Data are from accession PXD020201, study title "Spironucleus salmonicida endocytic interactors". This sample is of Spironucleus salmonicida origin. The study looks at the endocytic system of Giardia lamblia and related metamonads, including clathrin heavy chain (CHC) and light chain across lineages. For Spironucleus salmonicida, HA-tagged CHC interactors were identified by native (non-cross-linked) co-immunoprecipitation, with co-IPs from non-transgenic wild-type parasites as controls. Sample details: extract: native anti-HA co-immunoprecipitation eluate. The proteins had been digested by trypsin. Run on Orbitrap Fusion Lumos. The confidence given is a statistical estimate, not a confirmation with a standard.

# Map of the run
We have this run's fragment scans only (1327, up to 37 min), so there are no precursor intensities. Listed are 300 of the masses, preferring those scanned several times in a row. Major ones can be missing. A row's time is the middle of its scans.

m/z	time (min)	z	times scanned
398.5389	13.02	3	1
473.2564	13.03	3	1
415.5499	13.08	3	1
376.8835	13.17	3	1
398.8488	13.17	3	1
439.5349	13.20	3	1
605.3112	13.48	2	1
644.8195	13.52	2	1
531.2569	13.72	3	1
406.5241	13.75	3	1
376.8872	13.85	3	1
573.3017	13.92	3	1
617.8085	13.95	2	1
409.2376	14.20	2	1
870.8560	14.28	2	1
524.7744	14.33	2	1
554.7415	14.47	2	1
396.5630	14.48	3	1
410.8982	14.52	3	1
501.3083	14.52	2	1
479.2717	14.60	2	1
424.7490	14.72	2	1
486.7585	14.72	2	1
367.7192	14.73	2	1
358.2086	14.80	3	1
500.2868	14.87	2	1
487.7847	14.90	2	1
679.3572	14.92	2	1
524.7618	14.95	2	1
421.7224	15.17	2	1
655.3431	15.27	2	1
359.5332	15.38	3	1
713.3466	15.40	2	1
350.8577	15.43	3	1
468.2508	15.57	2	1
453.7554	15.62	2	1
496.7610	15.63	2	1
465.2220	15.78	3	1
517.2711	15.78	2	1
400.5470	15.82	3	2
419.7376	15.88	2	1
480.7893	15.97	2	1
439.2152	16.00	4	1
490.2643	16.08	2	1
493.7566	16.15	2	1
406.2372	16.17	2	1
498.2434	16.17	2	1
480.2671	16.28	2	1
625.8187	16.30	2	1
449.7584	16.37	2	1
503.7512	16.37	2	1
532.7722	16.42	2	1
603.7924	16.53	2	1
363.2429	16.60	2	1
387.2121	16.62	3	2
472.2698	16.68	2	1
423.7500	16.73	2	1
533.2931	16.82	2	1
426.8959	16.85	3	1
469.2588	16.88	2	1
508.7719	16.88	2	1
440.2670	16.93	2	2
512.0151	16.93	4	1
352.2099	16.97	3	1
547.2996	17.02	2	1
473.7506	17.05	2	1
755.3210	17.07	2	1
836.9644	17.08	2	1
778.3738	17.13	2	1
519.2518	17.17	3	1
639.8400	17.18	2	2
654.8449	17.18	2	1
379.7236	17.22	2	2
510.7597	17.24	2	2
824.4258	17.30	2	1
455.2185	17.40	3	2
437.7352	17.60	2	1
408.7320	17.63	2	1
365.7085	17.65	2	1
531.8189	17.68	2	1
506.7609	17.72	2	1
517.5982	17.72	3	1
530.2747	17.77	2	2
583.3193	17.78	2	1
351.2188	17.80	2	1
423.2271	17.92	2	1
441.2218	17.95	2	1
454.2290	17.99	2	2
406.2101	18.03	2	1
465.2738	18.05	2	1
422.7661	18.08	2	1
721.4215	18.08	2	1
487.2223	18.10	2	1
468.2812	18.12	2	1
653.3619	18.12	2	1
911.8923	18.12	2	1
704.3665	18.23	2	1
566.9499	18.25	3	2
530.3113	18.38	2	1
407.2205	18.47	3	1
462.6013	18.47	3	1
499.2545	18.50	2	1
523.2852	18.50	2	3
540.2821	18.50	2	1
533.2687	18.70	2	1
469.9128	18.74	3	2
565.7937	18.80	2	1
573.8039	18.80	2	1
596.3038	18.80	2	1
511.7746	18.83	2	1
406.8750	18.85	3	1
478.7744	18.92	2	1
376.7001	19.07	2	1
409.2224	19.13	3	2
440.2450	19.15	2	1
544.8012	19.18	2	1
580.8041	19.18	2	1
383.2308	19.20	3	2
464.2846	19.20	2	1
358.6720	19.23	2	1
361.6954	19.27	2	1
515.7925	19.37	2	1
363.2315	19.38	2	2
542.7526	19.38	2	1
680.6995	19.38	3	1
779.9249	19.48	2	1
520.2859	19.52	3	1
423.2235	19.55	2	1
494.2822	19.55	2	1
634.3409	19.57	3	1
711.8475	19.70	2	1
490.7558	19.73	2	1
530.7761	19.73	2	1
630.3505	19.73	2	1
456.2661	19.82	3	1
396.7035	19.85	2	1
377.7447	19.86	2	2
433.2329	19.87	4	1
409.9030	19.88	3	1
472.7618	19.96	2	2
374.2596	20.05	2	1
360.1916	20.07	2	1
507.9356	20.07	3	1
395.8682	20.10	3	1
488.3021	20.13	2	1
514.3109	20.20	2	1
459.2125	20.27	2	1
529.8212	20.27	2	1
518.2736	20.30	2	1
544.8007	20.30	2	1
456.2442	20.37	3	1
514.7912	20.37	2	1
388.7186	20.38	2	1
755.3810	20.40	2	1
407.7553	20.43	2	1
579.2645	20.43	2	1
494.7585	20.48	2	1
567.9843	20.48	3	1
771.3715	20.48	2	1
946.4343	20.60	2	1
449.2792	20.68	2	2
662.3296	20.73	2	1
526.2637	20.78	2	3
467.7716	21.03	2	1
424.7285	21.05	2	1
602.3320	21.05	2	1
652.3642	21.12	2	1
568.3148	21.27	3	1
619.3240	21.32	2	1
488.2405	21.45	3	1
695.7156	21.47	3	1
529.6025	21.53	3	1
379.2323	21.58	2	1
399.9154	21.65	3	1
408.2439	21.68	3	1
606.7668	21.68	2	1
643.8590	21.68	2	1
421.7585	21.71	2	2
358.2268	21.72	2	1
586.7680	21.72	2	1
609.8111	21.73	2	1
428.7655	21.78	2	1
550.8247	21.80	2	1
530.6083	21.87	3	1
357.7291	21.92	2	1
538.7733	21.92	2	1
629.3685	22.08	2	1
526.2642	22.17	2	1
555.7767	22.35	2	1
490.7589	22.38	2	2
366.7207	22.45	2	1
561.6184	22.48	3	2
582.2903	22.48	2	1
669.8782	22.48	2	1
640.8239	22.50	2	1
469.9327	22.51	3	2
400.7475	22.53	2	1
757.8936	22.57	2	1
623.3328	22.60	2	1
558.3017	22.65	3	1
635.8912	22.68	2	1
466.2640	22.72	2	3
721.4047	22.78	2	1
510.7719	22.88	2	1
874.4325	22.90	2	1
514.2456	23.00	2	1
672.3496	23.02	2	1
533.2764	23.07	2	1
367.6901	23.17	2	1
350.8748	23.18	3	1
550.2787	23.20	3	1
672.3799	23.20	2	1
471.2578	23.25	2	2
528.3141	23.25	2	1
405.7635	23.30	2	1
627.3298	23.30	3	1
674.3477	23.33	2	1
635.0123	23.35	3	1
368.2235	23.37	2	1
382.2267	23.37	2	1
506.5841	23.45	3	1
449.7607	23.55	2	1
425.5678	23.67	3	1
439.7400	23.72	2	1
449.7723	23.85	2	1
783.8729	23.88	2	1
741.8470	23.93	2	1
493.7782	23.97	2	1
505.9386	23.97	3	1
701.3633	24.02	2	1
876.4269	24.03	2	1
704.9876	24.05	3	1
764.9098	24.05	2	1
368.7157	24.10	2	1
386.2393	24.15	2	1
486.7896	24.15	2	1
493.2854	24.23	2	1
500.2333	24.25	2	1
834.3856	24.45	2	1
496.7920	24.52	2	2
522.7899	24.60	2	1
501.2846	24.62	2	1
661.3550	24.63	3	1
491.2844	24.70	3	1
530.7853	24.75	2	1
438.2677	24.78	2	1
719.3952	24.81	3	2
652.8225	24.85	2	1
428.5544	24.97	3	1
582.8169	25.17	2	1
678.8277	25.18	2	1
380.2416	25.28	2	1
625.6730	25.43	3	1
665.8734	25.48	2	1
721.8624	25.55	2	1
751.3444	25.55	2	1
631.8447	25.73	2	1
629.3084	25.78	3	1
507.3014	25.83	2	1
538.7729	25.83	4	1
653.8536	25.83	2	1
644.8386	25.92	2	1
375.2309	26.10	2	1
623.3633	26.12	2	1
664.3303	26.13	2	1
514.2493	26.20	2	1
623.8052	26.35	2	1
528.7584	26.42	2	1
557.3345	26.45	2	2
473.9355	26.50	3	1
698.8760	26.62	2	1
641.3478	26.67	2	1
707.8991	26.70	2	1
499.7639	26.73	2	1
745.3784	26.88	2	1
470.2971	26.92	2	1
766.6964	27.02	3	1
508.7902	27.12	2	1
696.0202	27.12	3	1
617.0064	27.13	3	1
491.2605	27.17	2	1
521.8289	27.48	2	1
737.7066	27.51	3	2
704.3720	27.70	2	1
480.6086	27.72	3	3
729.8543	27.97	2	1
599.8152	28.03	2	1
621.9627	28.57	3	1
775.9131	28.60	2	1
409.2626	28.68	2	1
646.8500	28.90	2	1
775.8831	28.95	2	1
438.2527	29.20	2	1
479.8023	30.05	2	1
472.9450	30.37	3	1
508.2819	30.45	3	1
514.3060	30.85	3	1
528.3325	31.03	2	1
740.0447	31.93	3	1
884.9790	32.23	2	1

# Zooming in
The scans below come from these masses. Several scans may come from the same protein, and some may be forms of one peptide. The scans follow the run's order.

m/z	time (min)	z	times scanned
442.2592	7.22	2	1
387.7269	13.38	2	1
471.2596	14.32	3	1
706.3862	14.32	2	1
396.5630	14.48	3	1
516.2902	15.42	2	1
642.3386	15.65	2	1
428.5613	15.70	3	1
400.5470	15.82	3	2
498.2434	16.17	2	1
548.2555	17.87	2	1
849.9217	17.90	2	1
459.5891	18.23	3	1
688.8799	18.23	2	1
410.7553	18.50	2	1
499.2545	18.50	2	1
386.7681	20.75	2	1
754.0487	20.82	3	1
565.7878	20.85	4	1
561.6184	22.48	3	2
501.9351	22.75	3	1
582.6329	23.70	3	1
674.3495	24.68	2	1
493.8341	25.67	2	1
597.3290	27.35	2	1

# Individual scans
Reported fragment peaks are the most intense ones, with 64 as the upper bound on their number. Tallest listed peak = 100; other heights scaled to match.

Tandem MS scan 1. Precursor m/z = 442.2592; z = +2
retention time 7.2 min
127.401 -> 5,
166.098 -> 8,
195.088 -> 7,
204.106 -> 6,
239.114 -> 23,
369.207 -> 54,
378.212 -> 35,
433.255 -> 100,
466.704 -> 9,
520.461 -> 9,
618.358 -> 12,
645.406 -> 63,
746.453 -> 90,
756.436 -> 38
Proposed sequence: HTLTQRK
Certainty: 70%
From: Ribosomal protein L5 (SS50377_19211, V6LLC9), if the peptide is right
What each peak is: {"645.406": "y5", "746.453": "y6", "239.114": "b2", "369.207": "b6++", "433.255": "prec-H2O++"}

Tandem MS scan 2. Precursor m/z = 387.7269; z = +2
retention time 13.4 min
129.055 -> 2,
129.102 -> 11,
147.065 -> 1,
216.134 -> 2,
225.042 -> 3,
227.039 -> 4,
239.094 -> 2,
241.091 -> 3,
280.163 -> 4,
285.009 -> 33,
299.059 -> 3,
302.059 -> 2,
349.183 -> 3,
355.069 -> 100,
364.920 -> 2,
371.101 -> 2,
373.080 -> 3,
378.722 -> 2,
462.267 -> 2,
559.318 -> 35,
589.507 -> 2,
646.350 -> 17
Proposed sequence: KSPISSR
Certainty: 98%
From: Ribosomal protein L5 (SS50377_19211, V6LLC9)
What each peak is: {"349.183": "y3", "462.267": "y4", "559.318": "y5", "280.163": "y5++", "646.350": "y6", "216.134": "b2", "378.722": "prec-H2O++"}

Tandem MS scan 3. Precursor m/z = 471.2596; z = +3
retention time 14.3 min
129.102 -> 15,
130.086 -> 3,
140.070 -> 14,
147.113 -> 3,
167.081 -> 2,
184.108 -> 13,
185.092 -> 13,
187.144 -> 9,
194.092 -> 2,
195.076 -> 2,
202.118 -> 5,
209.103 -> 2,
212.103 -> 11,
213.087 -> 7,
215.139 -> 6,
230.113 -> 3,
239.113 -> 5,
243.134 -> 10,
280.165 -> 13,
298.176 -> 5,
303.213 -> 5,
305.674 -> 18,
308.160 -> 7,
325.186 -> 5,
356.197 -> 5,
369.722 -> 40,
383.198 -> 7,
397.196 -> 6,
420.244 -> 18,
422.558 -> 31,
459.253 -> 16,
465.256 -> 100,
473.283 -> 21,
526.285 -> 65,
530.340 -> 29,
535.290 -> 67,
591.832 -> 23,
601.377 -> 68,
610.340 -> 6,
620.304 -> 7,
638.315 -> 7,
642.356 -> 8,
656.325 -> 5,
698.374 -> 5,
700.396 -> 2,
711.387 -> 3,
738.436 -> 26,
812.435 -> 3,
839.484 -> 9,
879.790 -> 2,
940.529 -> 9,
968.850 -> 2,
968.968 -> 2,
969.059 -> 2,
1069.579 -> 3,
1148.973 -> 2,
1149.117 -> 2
Proposed sequence: QTIETTHANIRK
Certainty: 99%
From: Ribosomal protein L5 (SS50377_19211, V6LLC9)
What each peak is: {"147.113": "y1", "303.213": "y2", "530.340": "y4", "601.377": "y5", "738.436": "y6", "369.722": "y6++", "839.484": "y7", "420.244": "y7++", "940.529": "y8", "1069.579": "y9", "535.290": "y9++", "591.832": "y10++", "642.356": "y11++", "230.113": "b2", "129.102": "y1-H2O", "130.086": "y1-NH3", "526.285": "y9-H2O++", "212.103": "b2-H2O", "213.087": "b2-NH3", "325.186": "b3-H2O", "656.325": "b6-H2O", "397.196": "b7-H2O++", "202.118": "a2", "465.256": "prec-H2O+++", "187.144": "int. TI-CO", "209.103": "int. HA", "215.139": "int. TI", "239.113": "int. TH", "243.134": "int. IE"}

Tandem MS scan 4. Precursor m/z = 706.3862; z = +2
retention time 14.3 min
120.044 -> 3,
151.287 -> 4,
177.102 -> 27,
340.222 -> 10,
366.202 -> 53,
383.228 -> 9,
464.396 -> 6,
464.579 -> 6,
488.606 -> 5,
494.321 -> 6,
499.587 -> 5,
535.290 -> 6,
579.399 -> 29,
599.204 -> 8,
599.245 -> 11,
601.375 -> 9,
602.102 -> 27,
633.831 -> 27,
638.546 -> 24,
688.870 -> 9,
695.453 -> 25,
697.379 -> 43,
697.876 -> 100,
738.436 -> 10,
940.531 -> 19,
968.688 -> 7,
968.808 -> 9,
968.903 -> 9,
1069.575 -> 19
Same neutral mass as scan 3, at another charge and at about the same time. Shared peaks include that scan's y5, y6, y8, y9 and y9++.
Proposed sequence: QTIETTHANIRK
Certainty: 90%
From: Ribosomal protein L5 (SS50377_19211, V6LLC9)
What each peak is: {"601.375": "y5", "738.436": "y6", "940.531": "y8", "1069.575": "y9", "535.290": "y9++", "697.379": "prec-H2O++", "697.876": "prec-NH3++"}

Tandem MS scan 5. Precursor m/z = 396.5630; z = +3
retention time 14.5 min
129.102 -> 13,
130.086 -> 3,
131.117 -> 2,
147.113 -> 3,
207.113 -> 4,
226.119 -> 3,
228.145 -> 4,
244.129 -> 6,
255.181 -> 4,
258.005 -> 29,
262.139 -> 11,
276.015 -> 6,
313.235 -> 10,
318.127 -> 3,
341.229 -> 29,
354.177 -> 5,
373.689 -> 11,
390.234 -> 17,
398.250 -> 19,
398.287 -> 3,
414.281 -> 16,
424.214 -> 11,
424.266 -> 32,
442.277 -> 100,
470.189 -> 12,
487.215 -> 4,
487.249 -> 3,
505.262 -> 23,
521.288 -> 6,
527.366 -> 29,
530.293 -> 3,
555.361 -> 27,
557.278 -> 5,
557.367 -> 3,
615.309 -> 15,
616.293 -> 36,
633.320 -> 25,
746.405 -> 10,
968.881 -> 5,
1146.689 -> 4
Proposed sequence: RALTIQDKDK
Certainty: 99%
From: Ribosomal protein L5 (SS50377_19211, V6LLC9)
What each peak is: {"147.113": "y1", "262.139": "y2", "390.234": "y3", "505.262": "y4", "633.320": "y5", "746.405": "y6", "228.145": "b2", "341.229": "b3", "442.277": "b4", "555.361": "b5", "521.288": "b9++", "129.102": "y1-H2O", "130.086": "y1-NH3", "244.129": "y2-H2O", "487.249": "y4-H2O", "615.309": "y5-H2O", "616.293": "y5-NH3", "424.266": "b4-H2O", "313.235": "a3", "414.281": "a4", "527.366": "a5", "487.215": "int. QDKD"}

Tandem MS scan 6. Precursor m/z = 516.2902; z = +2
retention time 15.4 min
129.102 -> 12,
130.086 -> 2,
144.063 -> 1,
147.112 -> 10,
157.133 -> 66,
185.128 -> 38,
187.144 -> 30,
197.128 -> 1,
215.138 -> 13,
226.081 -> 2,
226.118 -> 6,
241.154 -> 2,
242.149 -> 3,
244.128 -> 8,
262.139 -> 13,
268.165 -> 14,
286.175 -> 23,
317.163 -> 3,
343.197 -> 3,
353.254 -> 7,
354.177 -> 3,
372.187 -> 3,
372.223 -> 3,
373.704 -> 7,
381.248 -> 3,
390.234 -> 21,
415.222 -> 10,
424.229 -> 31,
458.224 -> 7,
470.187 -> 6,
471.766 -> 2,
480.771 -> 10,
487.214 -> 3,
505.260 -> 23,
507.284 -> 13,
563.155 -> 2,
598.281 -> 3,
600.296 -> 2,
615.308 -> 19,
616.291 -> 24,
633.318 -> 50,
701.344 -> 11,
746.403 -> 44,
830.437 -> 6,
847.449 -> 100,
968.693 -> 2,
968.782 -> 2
Relative to scan 5, the neutral mass is about 156.10 Da lighter. Shared peaks include that scan's y1, y2, y3, y4, y5 and y6. Shifted by that mass: that scan's b3 to 185.128 (b2 here), b4 to 286.175 (b3 here).
Proposed sequence: ALTIQDKDK
Certainty: 99%
From: Ribosomal protein L5 (SS50377_19211, V6LLC9)
What each peak is: {"147.112": "y1", "262.139": "y2", "390.234": "y3", "505.260": "y4", "633.318": "y5", "317.163": "y5++", "746.403": "y6", "373.704": "y6++", "847.449": "y7", "424.229": "y7++", "480.771": "y8++", "185.128": "b2", "286.175": "b3", "129.102": "y1-H2O", "130.086": "y1-NH3", "244.128": "y2-H2O", "372.223": "y3-H2O", "615.308": "y5-H2O", "616.291": "y5-NH3", "415.222": "y7-H2O++", "471.766": "y8-H2O++", "268.165": "b3-H2O", "381.248": "b4-H2O", "157.133": "a2", "507.284": "prec-H2O++", "187.144": "int. LT-CO", "197.128": "int. LT-H2O", "215.138": "int. LT", "242.149": "int. IQ", "343.197": "int. TIQ", "372.187": "int. QDK", "458.224": "int. TIQD", "487.214": "int. QDKD"}

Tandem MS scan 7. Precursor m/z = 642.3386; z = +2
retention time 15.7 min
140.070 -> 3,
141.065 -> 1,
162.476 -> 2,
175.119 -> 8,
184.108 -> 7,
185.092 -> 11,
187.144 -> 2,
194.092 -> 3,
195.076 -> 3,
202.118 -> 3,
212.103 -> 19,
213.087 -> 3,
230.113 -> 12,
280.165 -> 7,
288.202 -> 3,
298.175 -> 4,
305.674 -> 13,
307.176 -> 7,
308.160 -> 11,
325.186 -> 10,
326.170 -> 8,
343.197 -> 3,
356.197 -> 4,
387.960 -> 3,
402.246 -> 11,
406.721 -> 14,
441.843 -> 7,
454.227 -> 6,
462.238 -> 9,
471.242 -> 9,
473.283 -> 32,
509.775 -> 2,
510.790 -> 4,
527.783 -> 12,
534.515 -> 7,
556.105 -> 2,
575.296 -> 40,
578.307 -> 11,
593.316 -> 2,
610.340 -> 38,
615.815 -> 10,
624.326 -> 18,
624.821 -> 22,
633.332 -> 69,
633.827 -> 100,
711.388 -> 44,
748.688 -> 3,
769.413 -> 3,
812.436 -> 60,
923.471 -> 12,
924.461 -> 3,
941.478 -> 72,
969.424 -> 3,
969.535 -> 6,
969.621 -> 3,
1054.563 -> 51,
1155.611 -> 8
Compared with scan 3, this peptide measures about 128.09 Da lighter. Recurring here: scan 3's b2. Moved by the same mass, divided by the ion's charge: scan 3's y2 to 175.119 (y1 here), y4 to 402.246 (y3 here), y5 to 473.283 (y4 here), y6 to 610.340 (y5 here), y6++ to 305.674 (y5++ here).
Proposed sequence: QTIETTHANIR
Certainty: 99%
From: Ribosomal protein L5 (SS50377_19211, V6LLC9)
What each peak is: {"175.119": "y1", "288.202": "y2", "402.246": "y3", "473.283": "y4", "610.340": "y5", "305.674": "y5++", "711.388": "y6", "356.197": "y6++", "812.436": "y7", "406.721": "y7++", "941.478": "y8", "471.242": "y8++", "1054.563": "y9", "527.783": "y9++", "1155.611": "y10", "578.307": "y10++", "230.113": "b2", "343.197": "b3", "593.316": "y5-NH3", "923.471": "y8-H2O", "462.238": "y8-H2O++", "212.103": "b2-H2O", "213.087": "b2-NH3", "325.186": "b3-H2O", "326.170": "b3-NH3", "454.227": "b4-H2O", "202.118": "a2", "633.332": "prec-H2O++", "633.827": "prec-NH3++"}

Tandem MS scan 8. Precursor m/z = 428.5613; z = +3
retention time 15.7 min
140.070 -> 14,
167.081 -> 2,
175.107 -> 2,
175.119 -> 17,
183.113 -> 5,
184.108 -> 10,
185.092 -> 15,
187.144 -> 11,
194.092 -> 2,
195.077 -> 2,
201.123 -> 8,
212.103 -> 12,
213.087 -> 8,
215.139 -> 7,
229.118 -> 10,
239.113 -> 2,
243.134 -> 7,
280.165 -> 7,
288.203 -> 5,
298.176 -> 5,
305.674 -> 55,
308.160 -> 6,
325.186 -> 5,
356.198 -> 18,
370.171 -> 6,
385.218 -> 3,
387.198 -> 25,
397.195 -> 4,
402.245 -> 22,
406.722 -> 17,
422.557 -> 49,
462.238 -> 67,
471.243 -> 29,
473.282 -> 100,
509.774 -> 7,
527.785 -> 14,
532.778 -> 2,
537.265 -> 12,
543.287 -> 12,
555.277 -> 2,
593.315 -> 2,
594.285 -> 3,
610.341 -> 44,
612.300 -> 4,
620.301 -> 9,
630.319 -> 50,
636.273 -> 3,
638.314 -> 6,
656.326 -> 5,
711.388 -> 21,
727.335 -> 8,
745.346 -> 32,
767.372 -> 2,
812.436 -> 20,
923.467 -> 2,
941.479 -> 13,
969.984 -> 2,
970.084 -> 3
Same neutral mass as scan 7, at another charge and at about the same time. Recurring here: that scan's y5++, y6, y6++, y7, y7++, y8, y8++ and y9++.
Proposed sequence: QTIETTHANIR
Certainty: 99%
From: Ribosomal protein L5 (SS50377_19211, V6LLC9)
What each peak is: {"175.119": "y1", "288.203": "y2", "402.245": "y3", "473.282": "y4", "610.341": "y5", "305.674": "y5++", "711.388": "y6", "356.198": "y6++", "812.436": "y7", "406.722": "y7++", "941.479": "y8", "471.243": "y8++", "527.785": "y9++", "555.277": "b10++", "385.218": "y3-NH3", "593.315": "y5-NH3", "923.467": "y8-H2O", "462.238": "y8-H2O++", "212.103": "b2-H2O", "213.087": "b2-NH3", "325.186": "b3-H2O", "656.326": "b6-H2O", "397.195": "b7-H2O++", "422.557": "prec-H2O+++", "187.144": "int. TI-CO", "215.139": "int. TI", "239.113": "int. TH", "243.134": "int. IE"}

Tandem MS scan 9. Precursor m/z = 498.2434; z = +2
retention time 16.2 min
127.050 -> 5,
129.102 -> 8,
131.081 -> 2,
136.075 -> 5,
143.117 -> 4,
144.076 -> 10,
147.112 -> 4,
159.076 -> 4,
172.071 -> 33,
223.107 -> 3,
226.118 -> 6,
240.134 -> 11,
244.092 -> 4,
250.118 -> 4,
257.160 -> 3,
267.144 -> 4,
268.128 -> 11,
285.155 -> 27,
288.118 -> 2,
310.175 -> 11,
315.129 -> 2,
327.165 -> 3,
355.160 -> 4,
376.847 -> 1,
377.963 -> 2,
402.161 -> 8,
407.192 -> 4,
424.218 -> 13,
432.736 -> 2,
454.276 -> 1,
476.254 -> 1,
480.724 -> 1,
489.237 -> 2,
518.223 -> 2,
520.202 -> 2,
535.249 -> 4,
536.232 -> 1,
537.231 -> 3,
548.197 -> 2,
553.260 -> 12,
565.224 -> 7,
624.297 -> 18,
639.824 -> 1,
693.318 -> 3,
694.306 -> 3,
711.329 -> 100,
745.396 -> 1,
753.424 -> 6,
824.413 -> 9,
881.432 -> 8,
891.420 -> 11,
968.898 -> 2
Proposed sequence: NGISAENYK
Certainty: 99%
From: Ribosomal protein L5 (SS50377_19211, V6LLC9)
What each peak is: {"147.112": "y1", "310.175": "y2", "424.218": "y3", "553.260": "y4", "624.297": "y5", "711.329": "y6", "824.413": "y7", "881.432": "y8", "172.071": "b2", "285.155": "b3", "129.102": "y1-H2O", "407.192": "y3-NH3", "535.249": "y4-H2O", "536.232": "y4-NH3", "693.318": "y6-H2O", "694.306": "y6-NH3", "267.144": "b3-H2O", "268.128": "b3-NH3", "355.160": "b4-NH3", "144.076": "a2", "257.160": "a3", "489.237": "prec-H2O++", "131.081": "int. SA-CO", "159.076": "int. SA", "244.092": "int. EN", "288.118": "int. SAE", "315.129": "int. AEN", "402.161": "int. SAEN", "136.075": "Imm-Y"}

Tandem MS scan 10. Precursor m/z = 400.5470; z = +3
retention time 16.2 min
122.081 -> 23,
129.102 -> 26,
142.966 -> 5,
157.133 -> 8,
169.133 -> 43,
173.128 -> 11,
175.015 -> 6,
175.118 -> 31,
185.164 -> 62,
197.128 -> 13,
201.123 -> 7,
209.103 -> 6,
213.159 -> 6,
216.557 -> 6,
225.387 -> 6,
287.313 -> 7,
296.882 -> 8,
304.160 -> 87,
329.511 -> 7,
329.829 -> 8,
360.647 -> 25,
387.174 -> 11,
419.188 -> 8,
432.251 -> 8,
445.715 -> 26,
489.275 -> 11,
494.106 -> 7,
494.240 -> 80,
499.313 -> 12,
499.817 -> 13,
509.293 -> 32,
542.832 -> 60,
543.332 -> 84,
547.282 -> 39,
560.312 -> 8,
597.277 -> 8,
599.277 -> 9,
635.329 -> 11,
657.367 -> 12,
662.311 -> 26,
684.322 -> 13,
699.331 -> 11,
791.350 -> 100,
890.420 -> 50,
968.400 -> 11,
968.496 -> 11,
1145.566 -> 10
Proposed sequence: IVPVEDKDER
Certainty: 99%
From: Ribosomal protein L5 (SS50377_19211, V6LLC9)
What each peak is: {"175.118": "y1", "304.160": "y2", "419.188": "y3", "547.282": "y4", "662.311": "y5", "791.350": "y6", "890.420": "y7", "445.715": "y7++", "494.240": "y8++", "329.829": "y8+++", "213.159": "b2", "387.174": "y6-H2O++", "185.164": "a2", "169.133": "int. VP-CO", "197.128": "int. VP", "684.322": "int. PVEDKD"}

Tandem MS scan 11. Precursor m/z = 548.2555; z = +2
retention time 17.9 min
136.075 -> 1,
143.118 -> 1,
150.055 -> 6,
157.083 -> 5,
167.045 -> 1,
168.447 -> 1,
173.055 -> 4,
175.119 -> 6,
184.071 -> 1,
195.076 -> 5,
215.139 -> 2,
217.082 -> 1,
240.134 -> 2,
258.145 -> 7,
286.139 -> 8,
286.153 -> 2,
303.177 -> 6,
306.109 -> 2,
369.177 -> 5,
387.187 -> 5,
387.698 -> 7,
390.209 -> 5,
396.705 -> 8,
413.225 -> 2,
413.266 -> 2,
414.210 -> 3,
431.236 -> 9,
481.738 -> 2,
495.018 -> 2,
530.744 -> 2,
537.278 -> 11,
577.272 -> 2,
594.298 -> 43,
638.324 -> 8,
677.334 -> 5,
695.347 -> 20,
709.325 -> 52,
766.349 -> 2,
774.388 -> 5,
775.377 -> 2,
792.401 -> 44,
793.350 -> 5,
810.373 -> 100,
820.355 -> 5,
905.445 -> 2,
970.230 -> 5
Proposed sequence: DGLTDYQQR
Certainty: 99%
From: Ribosomal protein L5 (SS50377_19211, V6LLC9)
What each peak is: {"175.119": "y1", "303.177": "y2", "431.236": "y3", "594.298": "y4", "709.325": "y5", "810.373": "y6", "173.055": "b2", "286.139": "b3", "387.187": "b4", "286.153": "y2-NH3", "413.225": "y3-H2O", "414.210": "y3-NH3", "577.272": "y4-NH3", "905.445": "y7-H2O", "481.738": "y8-H2O++", "369.177": "b4-H2O", "258.145": "a3", "215.139": "int. LT", "217.082": "int. TD", "136.075": "Imm-Y"}

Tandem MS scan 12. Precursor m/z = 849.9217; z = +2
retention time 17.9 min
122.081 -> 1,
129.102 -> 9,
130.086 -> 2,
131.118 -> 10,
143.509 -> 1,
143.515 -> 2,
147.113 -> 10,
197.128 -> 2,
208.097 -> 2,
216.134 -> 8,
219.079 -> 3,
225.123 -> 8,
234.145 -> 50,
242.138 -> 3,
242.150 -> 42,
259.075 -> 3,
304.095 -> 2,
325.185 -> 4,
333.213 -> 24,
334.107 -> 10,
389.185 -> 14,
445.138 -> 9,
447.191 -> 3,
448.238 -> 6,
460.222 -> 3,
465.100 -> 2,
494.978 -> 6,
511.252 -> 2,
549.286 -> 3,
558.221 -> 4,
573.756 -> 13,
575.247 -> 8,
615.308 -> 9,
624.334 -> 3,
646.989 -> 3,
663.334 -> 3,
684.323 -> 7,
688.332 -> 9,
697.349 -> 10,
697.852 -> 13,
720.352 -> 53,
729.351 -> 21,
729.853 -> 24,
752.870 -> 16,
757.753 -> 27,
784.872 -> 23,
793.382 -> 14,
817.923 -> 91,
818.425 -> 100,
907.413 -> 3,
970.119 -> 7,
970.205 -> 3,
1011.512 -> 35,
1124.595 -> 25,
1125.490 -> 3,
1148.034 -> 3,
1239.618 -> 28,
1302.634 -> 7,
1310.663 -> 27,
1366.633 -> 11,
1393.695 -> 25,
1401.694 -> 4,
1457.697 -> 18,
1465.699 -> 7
Proposed sequence: IQM[Oxidation]ADLYKGNTDVSK
Certainty: 99%
From: Ribosomal protein L5 (SS50377_19211, V6LLC9)
What each peak is: {"147.113": "y1", "234.145": "y2", "333.213": "y3", "448.238": "y4", "549.286": "y5", "663.334": "y6", "720.352": "y7", "1011.512": "y9", "1124.595": "y10", "1239.618": "y11", "1310.663": "y12", "1457.697": "y13", "729.351": "y13++", "793.382": "y14++", "242.150": "b2", "389.185": "b3", "460.222": "b4", "575.247": "b5", "688.332": "b6", "1366.633": "b12", "1465.699": "b13", "129.102": "y1-H2O", "130.086": "y1-NH3", "216.134": "y2-H2O", "1393.695": "y13-CH4SO", "697.349": "y13-CH4SO++", "784.872": "y14-NH3++", "225.123": "b2-NH3", "325.185": "b3-CH4SO", "511.252": "b5-CH4SO", "558.221": "b5-NH3", "624.334": "b6-CH4SO", "1302.634": "b12-CH4SO", "1401.694": "b13-CH4SO", "817.923": "prec-CH4SO++", "219.079": "int. M[Oxidation]A", "334.107": "int. M[Oxidation]AD", "447.191": "int. M[Oxidation]ADL", "697.852": "y13-CH4SO++ 13C", "729.853": "y13++ 13C", "818.425": "prec-CH4SO++ 13C"}

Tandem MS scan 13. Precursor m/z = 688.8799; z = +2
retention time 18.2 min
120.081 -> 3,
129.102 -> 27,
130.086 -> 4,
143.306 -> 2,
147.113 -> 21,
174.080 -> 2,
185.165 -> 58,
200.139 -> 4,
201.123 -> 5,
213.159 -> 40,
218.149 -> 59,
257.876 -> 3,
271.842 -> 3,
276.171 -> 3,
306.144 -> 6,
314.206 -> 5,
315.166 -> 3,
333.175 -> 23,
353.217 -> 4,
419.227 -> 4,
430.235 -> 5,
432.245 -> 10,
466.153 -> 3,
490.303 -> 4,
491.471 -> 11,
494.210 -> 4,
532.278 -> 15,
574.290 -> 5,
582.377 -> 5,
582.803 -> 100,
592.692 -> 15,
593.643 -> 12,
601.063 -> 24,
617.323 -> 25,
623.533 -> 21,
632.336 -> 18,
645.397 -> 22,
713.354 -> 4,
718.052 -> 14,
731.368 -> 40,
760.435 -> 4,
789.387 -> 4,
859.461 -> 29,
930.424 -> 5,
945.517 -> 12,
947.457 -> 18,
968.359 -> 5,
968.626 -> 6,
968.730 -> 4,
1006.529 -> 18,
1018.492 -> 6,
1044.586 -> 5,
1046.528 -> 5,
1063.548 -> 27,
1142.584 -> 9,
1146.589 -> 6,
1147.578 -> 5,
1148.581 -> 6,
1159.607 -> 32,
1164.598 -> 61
Proposed sequence: LVTGFKNGQVDAK
Certainty: 99%
From: Ribosomal protein L5 (SS50377_19211, V6LLC9)
What each peak is: {"147.113": "y1", "218.149": "y2", "333.175": "y3", "432.245": "y4", "617.323": "y6", "731.368": "y7", "859.461": "y8", "430.235": "y8++", "1006.529": "y9", "1063.548": "y10", "532.278": "y10++", "1164.598": "y11", "582.803": "y11++", "632.336": "y12++", "213.159": "b2", "314.206": "b3", "760.435": "b7", "945.517": "b9", "1044.586": "b10", "1159.607": "b11", "129.102": "y1-H2O", "130.086": "y1-NH3", "200.139": "y2-H2O", "201.123": "y2-NH3", "315.166": "y3-H2O", "713.354": "y7-H2O", "1046.528": "y10-NH3", "1146.589": "y11-H2O", "1147.578": "y11-NH3", "574.290": "y11-NH3++", "353.217": "b4-H2O", "1142.584": "b11-NH3", "185.165": "a2", "276.171": "int. FK", "306.144": "int. TGF", "120.081": "Imm-F", "1148.581": "y11-NH3 13C"}

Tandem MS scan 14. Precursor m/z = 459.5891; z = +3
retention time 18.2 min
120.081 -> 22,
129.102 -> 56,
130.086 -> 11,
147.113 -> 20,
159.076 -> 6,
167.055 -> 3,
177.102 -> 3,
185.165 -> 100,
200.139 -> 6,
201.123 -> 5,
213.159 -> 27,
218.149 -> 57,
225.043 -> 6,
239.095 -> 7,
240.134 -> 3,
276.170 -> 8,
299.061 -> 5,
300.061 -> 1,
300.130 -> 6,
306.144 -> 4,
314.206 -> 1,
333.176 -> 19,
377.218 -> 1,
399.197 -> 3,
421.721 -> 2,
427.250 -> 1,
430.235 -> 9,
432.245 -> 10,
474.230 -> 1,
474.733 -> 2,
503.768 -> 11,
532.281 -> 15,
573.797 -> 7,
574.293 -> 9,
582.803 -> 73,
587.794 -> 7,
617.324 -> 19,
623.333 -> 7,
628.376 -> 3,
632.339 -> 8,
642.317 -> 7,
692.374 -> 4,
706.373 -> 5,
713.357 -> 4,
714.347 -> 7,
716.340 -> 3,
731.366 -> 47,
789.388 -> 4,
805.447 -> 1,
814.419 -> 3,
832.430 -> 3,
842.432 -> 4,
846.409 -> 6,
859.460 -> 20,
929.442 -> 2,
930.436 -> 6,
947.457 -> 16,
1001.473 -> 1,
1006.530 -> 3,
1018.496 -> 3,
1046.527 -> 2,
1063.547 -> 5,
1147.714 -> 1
Same neutral mass as scan 13, in a different charge state and at about the same time. The peaks in common include scan 13's y7, y8, y8++, y9, y10, y10++, y11++ and y12++.
Proposed sequence: LVTGFKNGQVDAK
Certainty: 99%
From: Ribosomal protein L5 (SS50377_19211, V6LLC9)
What each peak is: {"147.113": "y1", "218.149": "y2", "333.176": "y3", "432.245": "y4", "617.324": "y6", "731.366": "y7", "859.460": "y8", "430.235": "y8++", "1006.530": "y9", "503.768": "y9++", "1063.547": "y10", "532.281": "y10++", "582.803": "y11++", "632.339": "y12++", "213.159": "b2", "314.206": "b3", "129.102": "y1-H2O", "130.086": "y1-NH3", "200.139": "y2-H2O", "201.123": "y2-NH3", "713.357": "y7-H2O", "714.347": "y7-NH3", "842.432": "y8-NH3", "421.721": "y8-NH3++", "1046.527": "y10-NH3", "573.797": "y11-H2O++", "574.293": "y11-NH3++", "623.333": "y12-H2O++", "628.376": "b6-H2O", "185.165": "a2", "159.076": "int. TG", "276.170": "int. FK", "300.130": "int. NGQ", "306.144": "int. TGF", "399.197": "int. NGQV", "120.081": "Imm-F"}

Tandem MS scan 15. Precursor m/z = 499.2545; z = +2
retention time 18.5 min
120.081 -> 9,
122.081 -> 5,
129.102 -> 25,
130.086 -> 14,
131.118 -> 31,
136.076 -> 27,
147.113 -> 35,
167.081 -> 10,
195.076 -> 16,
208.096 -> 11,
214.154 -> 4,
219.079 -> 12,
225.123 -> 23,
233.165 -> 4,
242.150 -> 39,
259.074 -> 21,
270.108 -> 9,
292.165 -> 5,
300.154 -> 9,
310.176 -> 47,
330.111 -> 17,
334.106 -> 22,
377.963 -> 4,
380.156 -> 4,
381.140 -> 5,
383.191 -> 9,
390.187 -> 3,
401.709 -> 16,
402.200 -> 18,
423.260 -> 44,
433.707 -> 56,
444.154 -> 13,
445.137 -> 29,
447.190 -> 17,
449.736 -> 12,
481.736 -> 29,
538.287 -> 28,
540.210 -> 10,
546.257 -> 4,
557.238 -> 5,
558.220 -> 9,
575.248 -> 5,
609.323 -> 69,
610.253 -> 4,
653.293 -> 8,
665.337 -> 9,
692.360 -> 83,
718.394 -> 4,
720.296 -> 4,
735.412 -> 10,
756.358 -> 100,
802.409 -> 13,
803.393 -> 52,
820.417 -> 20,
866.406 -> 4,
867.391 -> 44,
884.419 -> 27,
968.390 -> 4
Compared with scan 12, the neutral mass is about 701.33 Da lighter. The peaks in common include scan 12's b2, b5 and y1. Shifted by that mass: scan 12's y9 to 310.176 (y2 here), y10 to 423.260 (y3 here), y11 to 538.287 (y4 here), y12 to 609.323 (y5 here), y13 to 756.358 (y6 here).
Proposed sequence: IQM[Oxidation]ADLYK
Certainty: 99%
From: Ribosomal protein L5 (SS50377_19211, V6LLC9)
What each peak is: {"147.113": "y1", "310.176": "y2", "423.260": "y3", "538.287": "y4", "609.323": "y5", "756.358": "y6", "884.419": "y7", "242.150": "b2", "575.248": "b5", "129.102": "y1-H2O", "130.086": "y1-NH3", "292.165": "y2-H2O", "692.360": "y6-CH4SO", "820.417": "y7-CH4SO", "866.406": "y7-H2O", "867.391": "y7-NH3", "433.707": "y7-H2O++", "225.123": "b2-NH3", "557.238": "b5-H2O", "558.220": "b5-NH3", "214.154": "a2", "219.079": "int. M[Oxidation]A", "300.154": "int. ADL", "334.106": "int. M[Oxidation]AD", "447.190": "int. M[Oxidation]ADL", "136.076": "Imm-Y"}

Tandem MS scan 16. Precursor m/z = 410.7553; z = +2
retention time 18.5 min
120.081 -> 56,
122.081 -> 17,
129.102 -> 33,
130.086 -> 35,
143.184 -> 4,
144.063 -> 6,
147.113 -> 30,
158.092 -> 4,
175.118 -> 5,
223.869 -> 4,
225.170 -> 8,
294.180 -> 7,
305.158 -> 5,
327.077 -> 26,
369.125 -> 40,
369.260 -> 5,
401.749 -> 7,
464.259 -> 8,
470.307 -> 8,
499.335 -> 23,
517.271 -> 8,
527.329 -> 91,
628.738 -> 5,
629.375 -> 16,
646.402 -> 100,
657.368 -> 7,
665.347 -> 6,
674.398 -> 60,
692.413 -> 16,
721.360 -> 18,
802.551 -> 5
Proposed sequence: RLVTGFK
Certainty: 60%
From: Ribosomal protein L5 (SS50377_19211, V6LLC9), if the peptide is right
What each peak is: {"147.113": "y1", "294.180": "y2", "369.260": "b3", "470.307": "b4", "527.329": "b5", "674.398": "b6", "129.102": "y1-H2O", "130.086": "y1-NH3", "657.368": "b6-NH3", "499.335": "a5", "646.402": "a6", "401.749": "prec-H2O++", "120.081": "Imm-F"}

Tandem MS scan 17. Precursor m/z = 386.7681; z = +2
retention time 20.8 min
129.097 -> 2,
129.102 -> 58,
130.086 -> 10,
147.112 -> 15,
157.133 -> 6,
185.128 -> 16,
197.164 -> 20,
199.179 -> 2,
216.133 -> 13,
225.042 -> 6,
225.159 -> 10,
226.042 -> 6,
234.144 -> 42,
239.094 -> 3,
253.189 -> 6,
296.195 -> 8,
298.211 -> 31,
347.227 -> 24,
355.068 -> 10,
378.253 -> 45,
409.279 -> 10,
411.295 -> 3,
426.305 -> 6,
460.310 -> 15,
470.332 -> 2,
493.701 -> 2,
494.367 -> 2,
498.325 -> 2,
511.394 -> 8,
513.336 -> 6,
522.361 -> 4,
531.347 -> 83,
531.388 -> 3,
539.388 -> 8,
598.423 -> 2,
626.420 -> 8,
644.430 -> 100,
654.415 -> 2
Proposed sequence: KLALLSK
Certainty: 99%
From: Ribosomal protein L5 (SS50377_19211, V6LLC9)
What each peak is: {"147.112": "y1", "234.144": "y2", "347.227": "y3", "460.310": "y4", "531.347": "y5", "644.430": "y6", "426.305": "b4", "539.388": "b5", "626.420": "b6", "129.102": "y1-H2O", "130.086": "y1-NH3", "216.133": "y2-H2O", "513.336": "y5-H2O", "225.159": "b2-NH3", "296.195": "b3-NH3", "409.279": "b4-NH3", "522.361": "b5-NH3", "511.394": "a5", "598.423": "a6", "378.253": "prec-NH3++", "157.133": "int. LA-CO", "185.128": "int. LA", "298.211": "int. LAL", "411.295": "int. LALL"}

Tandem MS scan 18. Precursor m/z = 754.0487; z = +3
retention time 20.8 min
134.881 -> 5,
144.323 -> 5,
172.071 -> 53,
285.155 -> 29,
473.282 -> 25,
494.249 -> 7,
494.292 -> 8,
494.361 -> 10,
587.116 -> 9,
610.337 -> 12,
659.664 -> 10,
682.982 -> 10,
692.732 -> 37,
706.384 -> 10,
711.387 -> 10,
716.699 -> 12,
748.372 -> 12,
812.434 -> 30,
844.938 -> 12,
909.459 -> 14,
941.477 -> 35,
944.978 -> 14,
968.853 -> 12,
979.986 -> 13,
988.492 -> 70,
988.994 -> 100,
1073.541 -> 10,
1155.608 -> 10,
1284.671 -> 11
Relative to scan 7, the neutral mass is about 976.46 Da heavier. Shared peaks include scan 7's y4, y5, y6, y7, y8 and y10.
Proposed sequence: NGISAENYKQTIETTHANIR
Certainty: 99%
From: Ribosomal protein L5 (SS50377_19211, V6LLC9)
What each peak is: {"473.282": "y4", "610.337": "y5", "711.387": "y6", "812.434": "y7", "941.477": "y8", "1155.608": "y10", "706.384": "y12++", "844.938": "y14++", "909.459": "y15++", "944.978": "y16++", "988.492": "y17++", "1073.541": "y19++", "172.071": "b2", "285.155": "b3", "979.986": "y17-NH3++", "748.372": "prec-NH3+++", "988.994": "y17++ 13C"}

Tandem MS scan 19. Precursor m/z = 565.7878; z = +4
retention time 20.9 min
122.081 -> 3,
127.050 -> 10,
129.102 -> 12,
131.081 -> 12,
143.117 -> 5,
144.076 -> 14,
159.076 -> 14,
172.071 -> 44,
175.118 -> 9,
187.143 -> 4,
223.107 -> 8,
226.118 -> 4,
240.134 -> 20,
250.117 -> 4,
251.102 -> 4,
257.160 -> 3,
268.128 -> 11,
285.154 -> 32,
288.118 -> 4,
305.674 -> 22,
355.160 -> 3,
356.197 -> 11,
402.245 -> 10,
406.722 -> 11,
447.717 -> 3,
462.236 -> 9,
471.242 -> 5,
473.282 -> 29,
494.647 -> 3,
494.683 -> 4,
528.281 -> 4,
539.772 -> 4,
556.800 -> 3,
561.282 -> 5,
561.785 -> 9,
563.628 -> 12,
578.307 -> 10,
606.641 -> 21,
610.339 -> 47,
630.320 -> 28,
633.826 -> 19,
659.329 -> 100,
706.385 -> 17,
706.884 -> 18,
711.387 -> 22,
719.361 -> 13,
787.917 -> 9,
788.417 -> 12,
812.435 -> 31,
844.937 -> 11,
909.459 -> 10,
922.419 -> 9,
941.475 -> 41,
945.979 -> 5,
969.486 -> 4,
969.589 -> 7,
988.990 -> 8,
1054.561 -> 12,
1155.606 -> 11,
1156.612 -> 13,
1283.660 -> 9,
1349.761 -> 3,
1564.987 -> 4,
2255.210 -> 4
Same neutral mass as scan 18, at another charge and at about the same time. The peaks in common include scan 18's y5, y6, y7, y8, y10, y12++, y14++ and y15++.
Proposed sequence: NGISAENYKQTIETTHANIR
Certainty: 99%
From: Ribosomal protein L5 (SS50377_19211, V6LLC9)
What each peak is: {"175.118": "y1", "402.245": "y3", "473.282": "y4", "610.339": "y5", "305.674": "y5++", "711.387": "y6", "356.197": "y6++", "812.435": "y7", "406.722": "y7++", "941.475": "y8", "471.242": "y8++", "1054.561": "y9", "1155.606": "y10", "578.307": "y10++", "1283.660": "y11", "706.385": "y12++", "787.917": "y13++", "844.937": "y14++", "563.628": "y14+++", "909.459": "y15++", "606.641": "y15+++", "630.320": "y16+++", "659.329": "y17+++", "172.071": "b2", "285.154": "b3", "462.236": "y8-H2O++", "633.826": "y11-NH3++", "268.128": "b3-NH3", "355.160": "b4-NH3", "144.076": "a2", "257.160": "a3", "561.282": "prec-H2O++++", "131.081": "int. SA-CO", "159.076": "int. SA", "288.118": "int. SAE", "706.884": "y12++ 13C", "788.417": "y13++ 13C", "1156.612": "y10 13C"}

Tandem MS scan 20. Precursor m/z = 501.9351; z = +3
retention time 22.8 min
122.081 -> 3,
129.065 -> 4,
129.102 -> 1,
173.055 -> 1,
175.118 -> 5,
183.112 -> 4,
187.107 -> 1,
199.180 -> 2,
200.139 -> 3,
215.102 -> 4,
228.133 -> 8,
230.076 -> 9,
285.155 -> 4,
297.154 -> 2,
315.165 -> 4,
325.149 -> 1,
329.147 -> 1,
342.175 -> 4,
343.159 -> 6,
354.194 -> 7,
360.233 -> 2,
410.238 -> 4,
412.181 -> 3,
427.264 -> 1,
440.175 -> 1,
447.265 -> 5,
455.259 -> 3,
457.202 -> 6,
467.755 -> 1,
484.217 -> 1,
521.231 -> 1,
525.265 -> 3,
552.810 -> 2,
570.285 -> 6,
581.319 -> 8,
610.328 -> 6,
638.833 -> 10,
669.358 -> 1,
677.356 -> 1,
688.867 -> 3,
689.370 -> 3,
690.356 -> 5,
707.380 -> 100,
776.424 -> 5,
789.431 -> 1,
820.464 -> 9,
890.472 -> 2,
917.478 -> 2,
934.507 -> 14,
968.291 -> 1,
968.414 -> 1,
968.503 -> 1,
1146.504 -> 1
Proposed sequence: GAVDGGLNIPYSGKR
Certainty: 99%
From: Ribosomal protein L5 (SS50377_19211, V6LLC9)
What each peak is: {"175.118": "y1", "360.233": "y3", "447.265": "y4", "610.328": "y5", "707.380": "y6", "354.194": "y6++", "820.464": "y7", "934.507": "y8", "467.755": "y8++", "552.810": "y10++", "581.319": "y11++", "638.833": "y12++", "129.065": "b2", "228.133": "b3", "343.159": "b4", "457.202": "b6", "570.285": "b7", "297.154": "y5-NH3++", "689.370": "y6-H2O", "690.356": "y6-NH3", "917.478": "y8-NH3", "325.149": "b4-H2O", "200.139": "a3", "315.165": "a4", "173.055": "int. DG", "187.107": "int. VD-CO", "215.102": "int. VD", "230.076": "int. DGG", "285.155": "int. GLN", "329.147": "int. VDGG", "342.175": "int. GGLN"}

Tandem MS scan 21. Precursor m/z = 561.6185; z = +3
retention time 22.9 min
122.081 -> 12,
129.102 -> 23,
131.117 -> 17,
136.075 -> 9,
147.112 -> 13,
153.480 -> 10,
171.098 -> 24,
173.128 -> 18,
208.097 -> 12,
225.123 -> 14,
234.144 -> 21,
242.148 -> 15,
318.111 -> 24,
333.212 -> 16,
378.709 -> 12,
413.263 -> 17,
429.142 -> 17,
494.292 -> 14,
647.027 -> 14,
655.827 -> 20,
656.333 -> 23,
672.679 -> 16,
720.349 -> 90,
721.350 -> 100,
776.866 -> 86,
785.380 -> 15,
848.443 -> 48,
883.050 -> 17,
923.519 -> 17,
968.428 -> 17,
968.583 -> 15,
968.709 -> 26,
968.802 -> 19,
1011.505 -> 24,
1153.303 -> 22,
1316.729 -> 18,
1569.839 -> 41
Against scan 12, this peptide measures about 16.00 Da lighter. Recurring here: that scan's b2, y1, y2, y3, y7 and y9. Moved by the same mass, divided by the ion's charge: scan 12's y13++ to 721.350, y14++ to 785.380.
Proposed sequence: IQMADLYKGNTDVSK
Certainty: 99%
From: Ribosomal protein L5 (SS50377_19211, V6LLC9)
What each peak is: {"147.112": "y1", "234.144": "y2", "333.212": "y3", "720.349": "y7", "848.443": "y8", "1011.505": "y9", "655.827": "y12++", "721.350": "y13++", "785.380": "y14++", "242.148": "b2", "129.102": "y1-H2O", "776.866": "y14-NH3++", "225.123": "b2-NH3", "318.111": "int. MAD", "136.075": "Imm-Y", "656.333": "y12++ 13C"}

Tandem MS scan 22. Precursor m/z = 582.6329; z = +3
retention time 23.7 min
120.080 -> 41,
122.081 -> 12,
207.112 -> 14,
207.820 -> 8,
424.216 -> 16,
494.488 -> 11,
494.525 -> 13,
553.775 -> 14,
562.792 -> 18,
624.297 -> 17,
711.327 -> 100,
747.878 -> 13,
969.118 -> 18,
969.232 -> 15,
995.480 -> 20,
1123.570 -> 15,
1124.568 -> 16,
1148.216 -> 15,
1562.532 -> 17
Compared with scan 9, the neutral mass is about 750.40 Da heavier. Recurring here: that scan's y3, y5 and y6.
Proposed sequence: FSQFIKNGISAENYK
Certainty: 90%
From: Ribosomal protein L5 (SS50377_19211, V6LLC9)
What each peak is: {"424.216": "y3", "624.297": "y5", "711.327": "y6", "995.480": "y9", "1123.570": "y10", "553.775": "y10-NH3++", "747.878": "y13-NH3++", "207.112": "a2", "120.080": "Imm-F", "1124.568": "y10 13C"}

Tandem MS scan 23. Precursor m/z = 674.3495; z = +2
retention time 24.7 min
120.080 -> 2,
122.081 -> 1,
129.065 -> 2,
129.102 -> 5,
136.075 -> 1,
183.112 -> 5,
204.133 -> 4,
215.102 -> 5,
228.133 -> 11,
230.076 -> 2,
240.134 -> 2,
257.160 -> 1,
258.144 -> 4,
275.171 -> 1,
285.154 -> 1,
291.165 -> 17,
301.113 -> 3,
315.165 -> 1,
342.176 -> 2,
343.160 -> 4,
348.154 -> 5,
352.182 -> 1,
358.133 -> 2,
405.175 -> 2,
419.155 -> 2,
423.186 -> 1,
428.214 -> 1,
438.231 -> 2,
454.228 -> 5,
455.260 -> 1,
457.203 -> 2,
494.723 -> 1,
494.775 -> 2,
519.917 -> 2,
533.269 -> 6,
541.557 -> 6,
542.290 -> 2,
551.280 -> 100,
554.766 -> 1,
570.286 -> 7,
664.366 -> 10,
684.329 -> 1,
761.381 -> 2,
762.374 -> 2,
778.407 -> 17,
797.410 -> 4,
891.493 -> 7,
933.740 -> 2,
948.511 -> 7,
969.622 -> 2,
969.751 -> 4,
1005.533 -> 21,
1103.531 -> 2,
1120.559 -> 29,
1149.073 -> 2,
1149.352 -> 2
Relative to scan 20, the neutral mass is about 156.10 Da lighter. Recurring here: scan 20's b2, b3, b4, b6 and b7. Moved by the same mass: scan 20's y3 to 204.133 (y2 here), y4 to 291.165 (y3 here), y5 to 454.228 (y4 here), y6 to 551.280 (y5 here), y7 to 664.366 (y6 here).
Proposed sequence: GAVDGGLNIPYSGK
Certainty: 99%
From: Ribosomal protein L5 (SS50377_19211, V6LLC9)
What each peak is: {"204.133": "y2", "291.165": "y3", "454.228": "y4", "551.280": "y5", "664.366": "y6", "778.407": "y7", "891.493": "y8", "948.511": "y9", "1005.533": "y10", "1120.559": "y11", "129.065": "b2", "228.133": "b3", "343.160": "b4", "457.203": "b6", "570.286": "b7", "684.329": "b8", "797.410": "b9", "129.102": "y1-H2O", "533.269": "y5-H2O", "761.381": "y7-NH3", "1103.531": "y11-NH3", "315.165": "a4", "542.290": "a7", "215.102": "int. VD", "230.076": "int. DGG", "285.154": "int. GLN", "342.176": "int. GGLN", "348.154": "int. PYS", "405.175": "int. PYSG", "136.075": "Imm-Y"}

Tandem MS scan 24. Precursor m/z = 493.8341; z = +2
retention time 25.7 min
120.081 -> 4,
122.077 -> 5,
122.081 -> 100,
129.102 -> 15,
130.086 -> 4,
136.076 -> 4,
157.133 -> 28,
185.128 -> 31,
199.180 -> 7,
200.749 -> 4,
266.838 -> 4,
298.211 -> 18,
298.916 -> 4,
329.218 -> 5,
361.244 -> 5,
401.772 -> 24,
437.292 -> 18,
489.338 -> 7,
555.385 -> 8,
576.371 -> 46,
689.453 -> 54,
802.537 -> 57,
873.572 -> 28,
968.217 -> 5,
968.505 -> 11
Proposed sequence: LALLSKLTK
Certainty: 99%
From: Ribosomal protein L5 (SS50377_19211, V6LLC9)
What each peak is: {"361.244": "y3", "489.338": "y4", "576.371": "y5", "689.453": "y6", "802.537": "y7", "401.772": "y7++", "873.572": "y8", "437.292": "y8++", "185.128": "b2", "298.211": "b3", "129.102": "y1-H2O", "130.086": "y1-NH3", "157.133": "a2", "329.218": "int. LSK"}

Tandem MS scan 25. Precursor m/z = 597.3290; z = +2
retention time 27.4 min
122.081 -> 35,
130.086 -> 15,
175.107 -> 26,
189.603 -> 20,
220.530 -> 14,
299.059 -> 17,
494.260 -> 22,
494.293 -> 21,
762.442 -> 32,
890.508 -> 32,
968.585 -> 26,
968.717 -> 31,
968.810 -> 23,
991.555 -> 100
Proposed sequence: TTTGANVFAALK
Certainty: 90%
From: Ribosomal protein L5 (SS50377_19211, V6LLC9)
What each peak is: {"762.442": "y7", "890.508": "y9", "991.555": "y10", "130.086": "y1-NH3", "175.107": "a2"}

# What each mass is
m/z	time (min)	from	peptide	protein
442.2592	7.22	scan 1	HTLTQRK (uncertain)	Ribosomal protein L5 (V6LLC9), if the peptide is right
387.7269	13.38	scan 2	KSPISSR	Ribosomal protein L5 (V6LLC9)
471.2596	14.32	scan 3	QTIETTHANIRK	Ribosomal protein L5 (V6LLC9)
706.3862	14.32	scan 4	QTIETTHANIRK	Ribosomal protein L5 (V6LLC9)
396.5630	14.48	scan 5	RALTIQDKDK	Ribosomal protein L5 (V6LLC9)
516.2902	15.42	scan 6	ALTIQDKDK	Ribosomal protein L5 (V6LLC9)
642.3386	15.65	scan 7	QTIETTHANIR	Ribosomal protein L5 (V6LLC9)
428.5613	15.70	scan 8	QTIETTHANIR	Ribosomal protein L5 (V6LLC9)
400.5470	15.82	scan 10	IVPVEDKDER	Ribosomal protein L5 (V6LLC9)
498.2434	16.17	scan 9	NGISAENYK	Ribosomal protein L5 (V6LLC9)
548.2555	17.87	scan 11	DGLTDYQQR	Ribosomal protein L5 (V6LLC9)
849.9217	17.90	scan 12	IQM[Oxidation]ADLYKGNTDVSK	Ribosomal protein L5 (V6LLC9)
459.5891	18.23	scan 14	LVTGFKNGQVDAK	Ribosomal protein L5 (V6LLC9)
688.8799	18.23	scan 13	LVTGFKNGQVDAK	Ribosomal protein L5 (V6LLC9)
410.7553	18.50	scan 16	RLVTGFK (uncertain)	Ribosomal protein L5 (V6LLC9), if the peptide is right
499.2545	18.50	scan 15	IQM[Oxidation]ADLYK	Ribosomal protein L5 (V6LLC9)
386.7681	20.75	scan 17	KLALLSK	Ribosomal protein L5 (V6LLC9)
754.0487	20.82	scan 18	NGISAENYKQTIETTHANIR	Ribosomal protein L5 (V6LLC9)
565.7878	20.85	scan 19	NGISAENYKQTIETTHANIR	Ribosomal protein L5 (V6LLC9)
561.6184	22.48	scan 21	IQMADLYKGNTDVSK	Ribosomal protein L5 (V6LLC9)
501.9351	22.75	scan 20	GAVDGGLNIPYSGKR	Ribosomal protein L5 (V6LLC9)
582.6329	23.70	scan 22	FSQFIKNGISAENYK	Ribosomal protein L5 (V6LLC9)
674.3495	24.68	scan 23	GAVDGGLNIPYSGK	Ribosomal protein L5 (V6LLC9)
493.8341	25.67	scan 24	LALLSKLTK	Ribosomal protein L5 (V6LLC9)
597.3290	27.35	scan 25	TTTGANVFAALK	Ribosomal protein L5 (V6LLC9)

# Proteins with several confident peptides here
- Scans 2, 3, 4, 5, 6, 7, 8, 9, 10, 11, 12, 13, 14, 15, 17, 18, 19, 20, 21, 22, 23, 24 and 25: 18 peptides of Ribosomal protein L5 (SS50377_19211, V6LLC9). These scans cover residues 25-43, 113-137, 151-190, 220-252 and 281-290 of its 290 residues. Scans 1 and 16 may belong here too.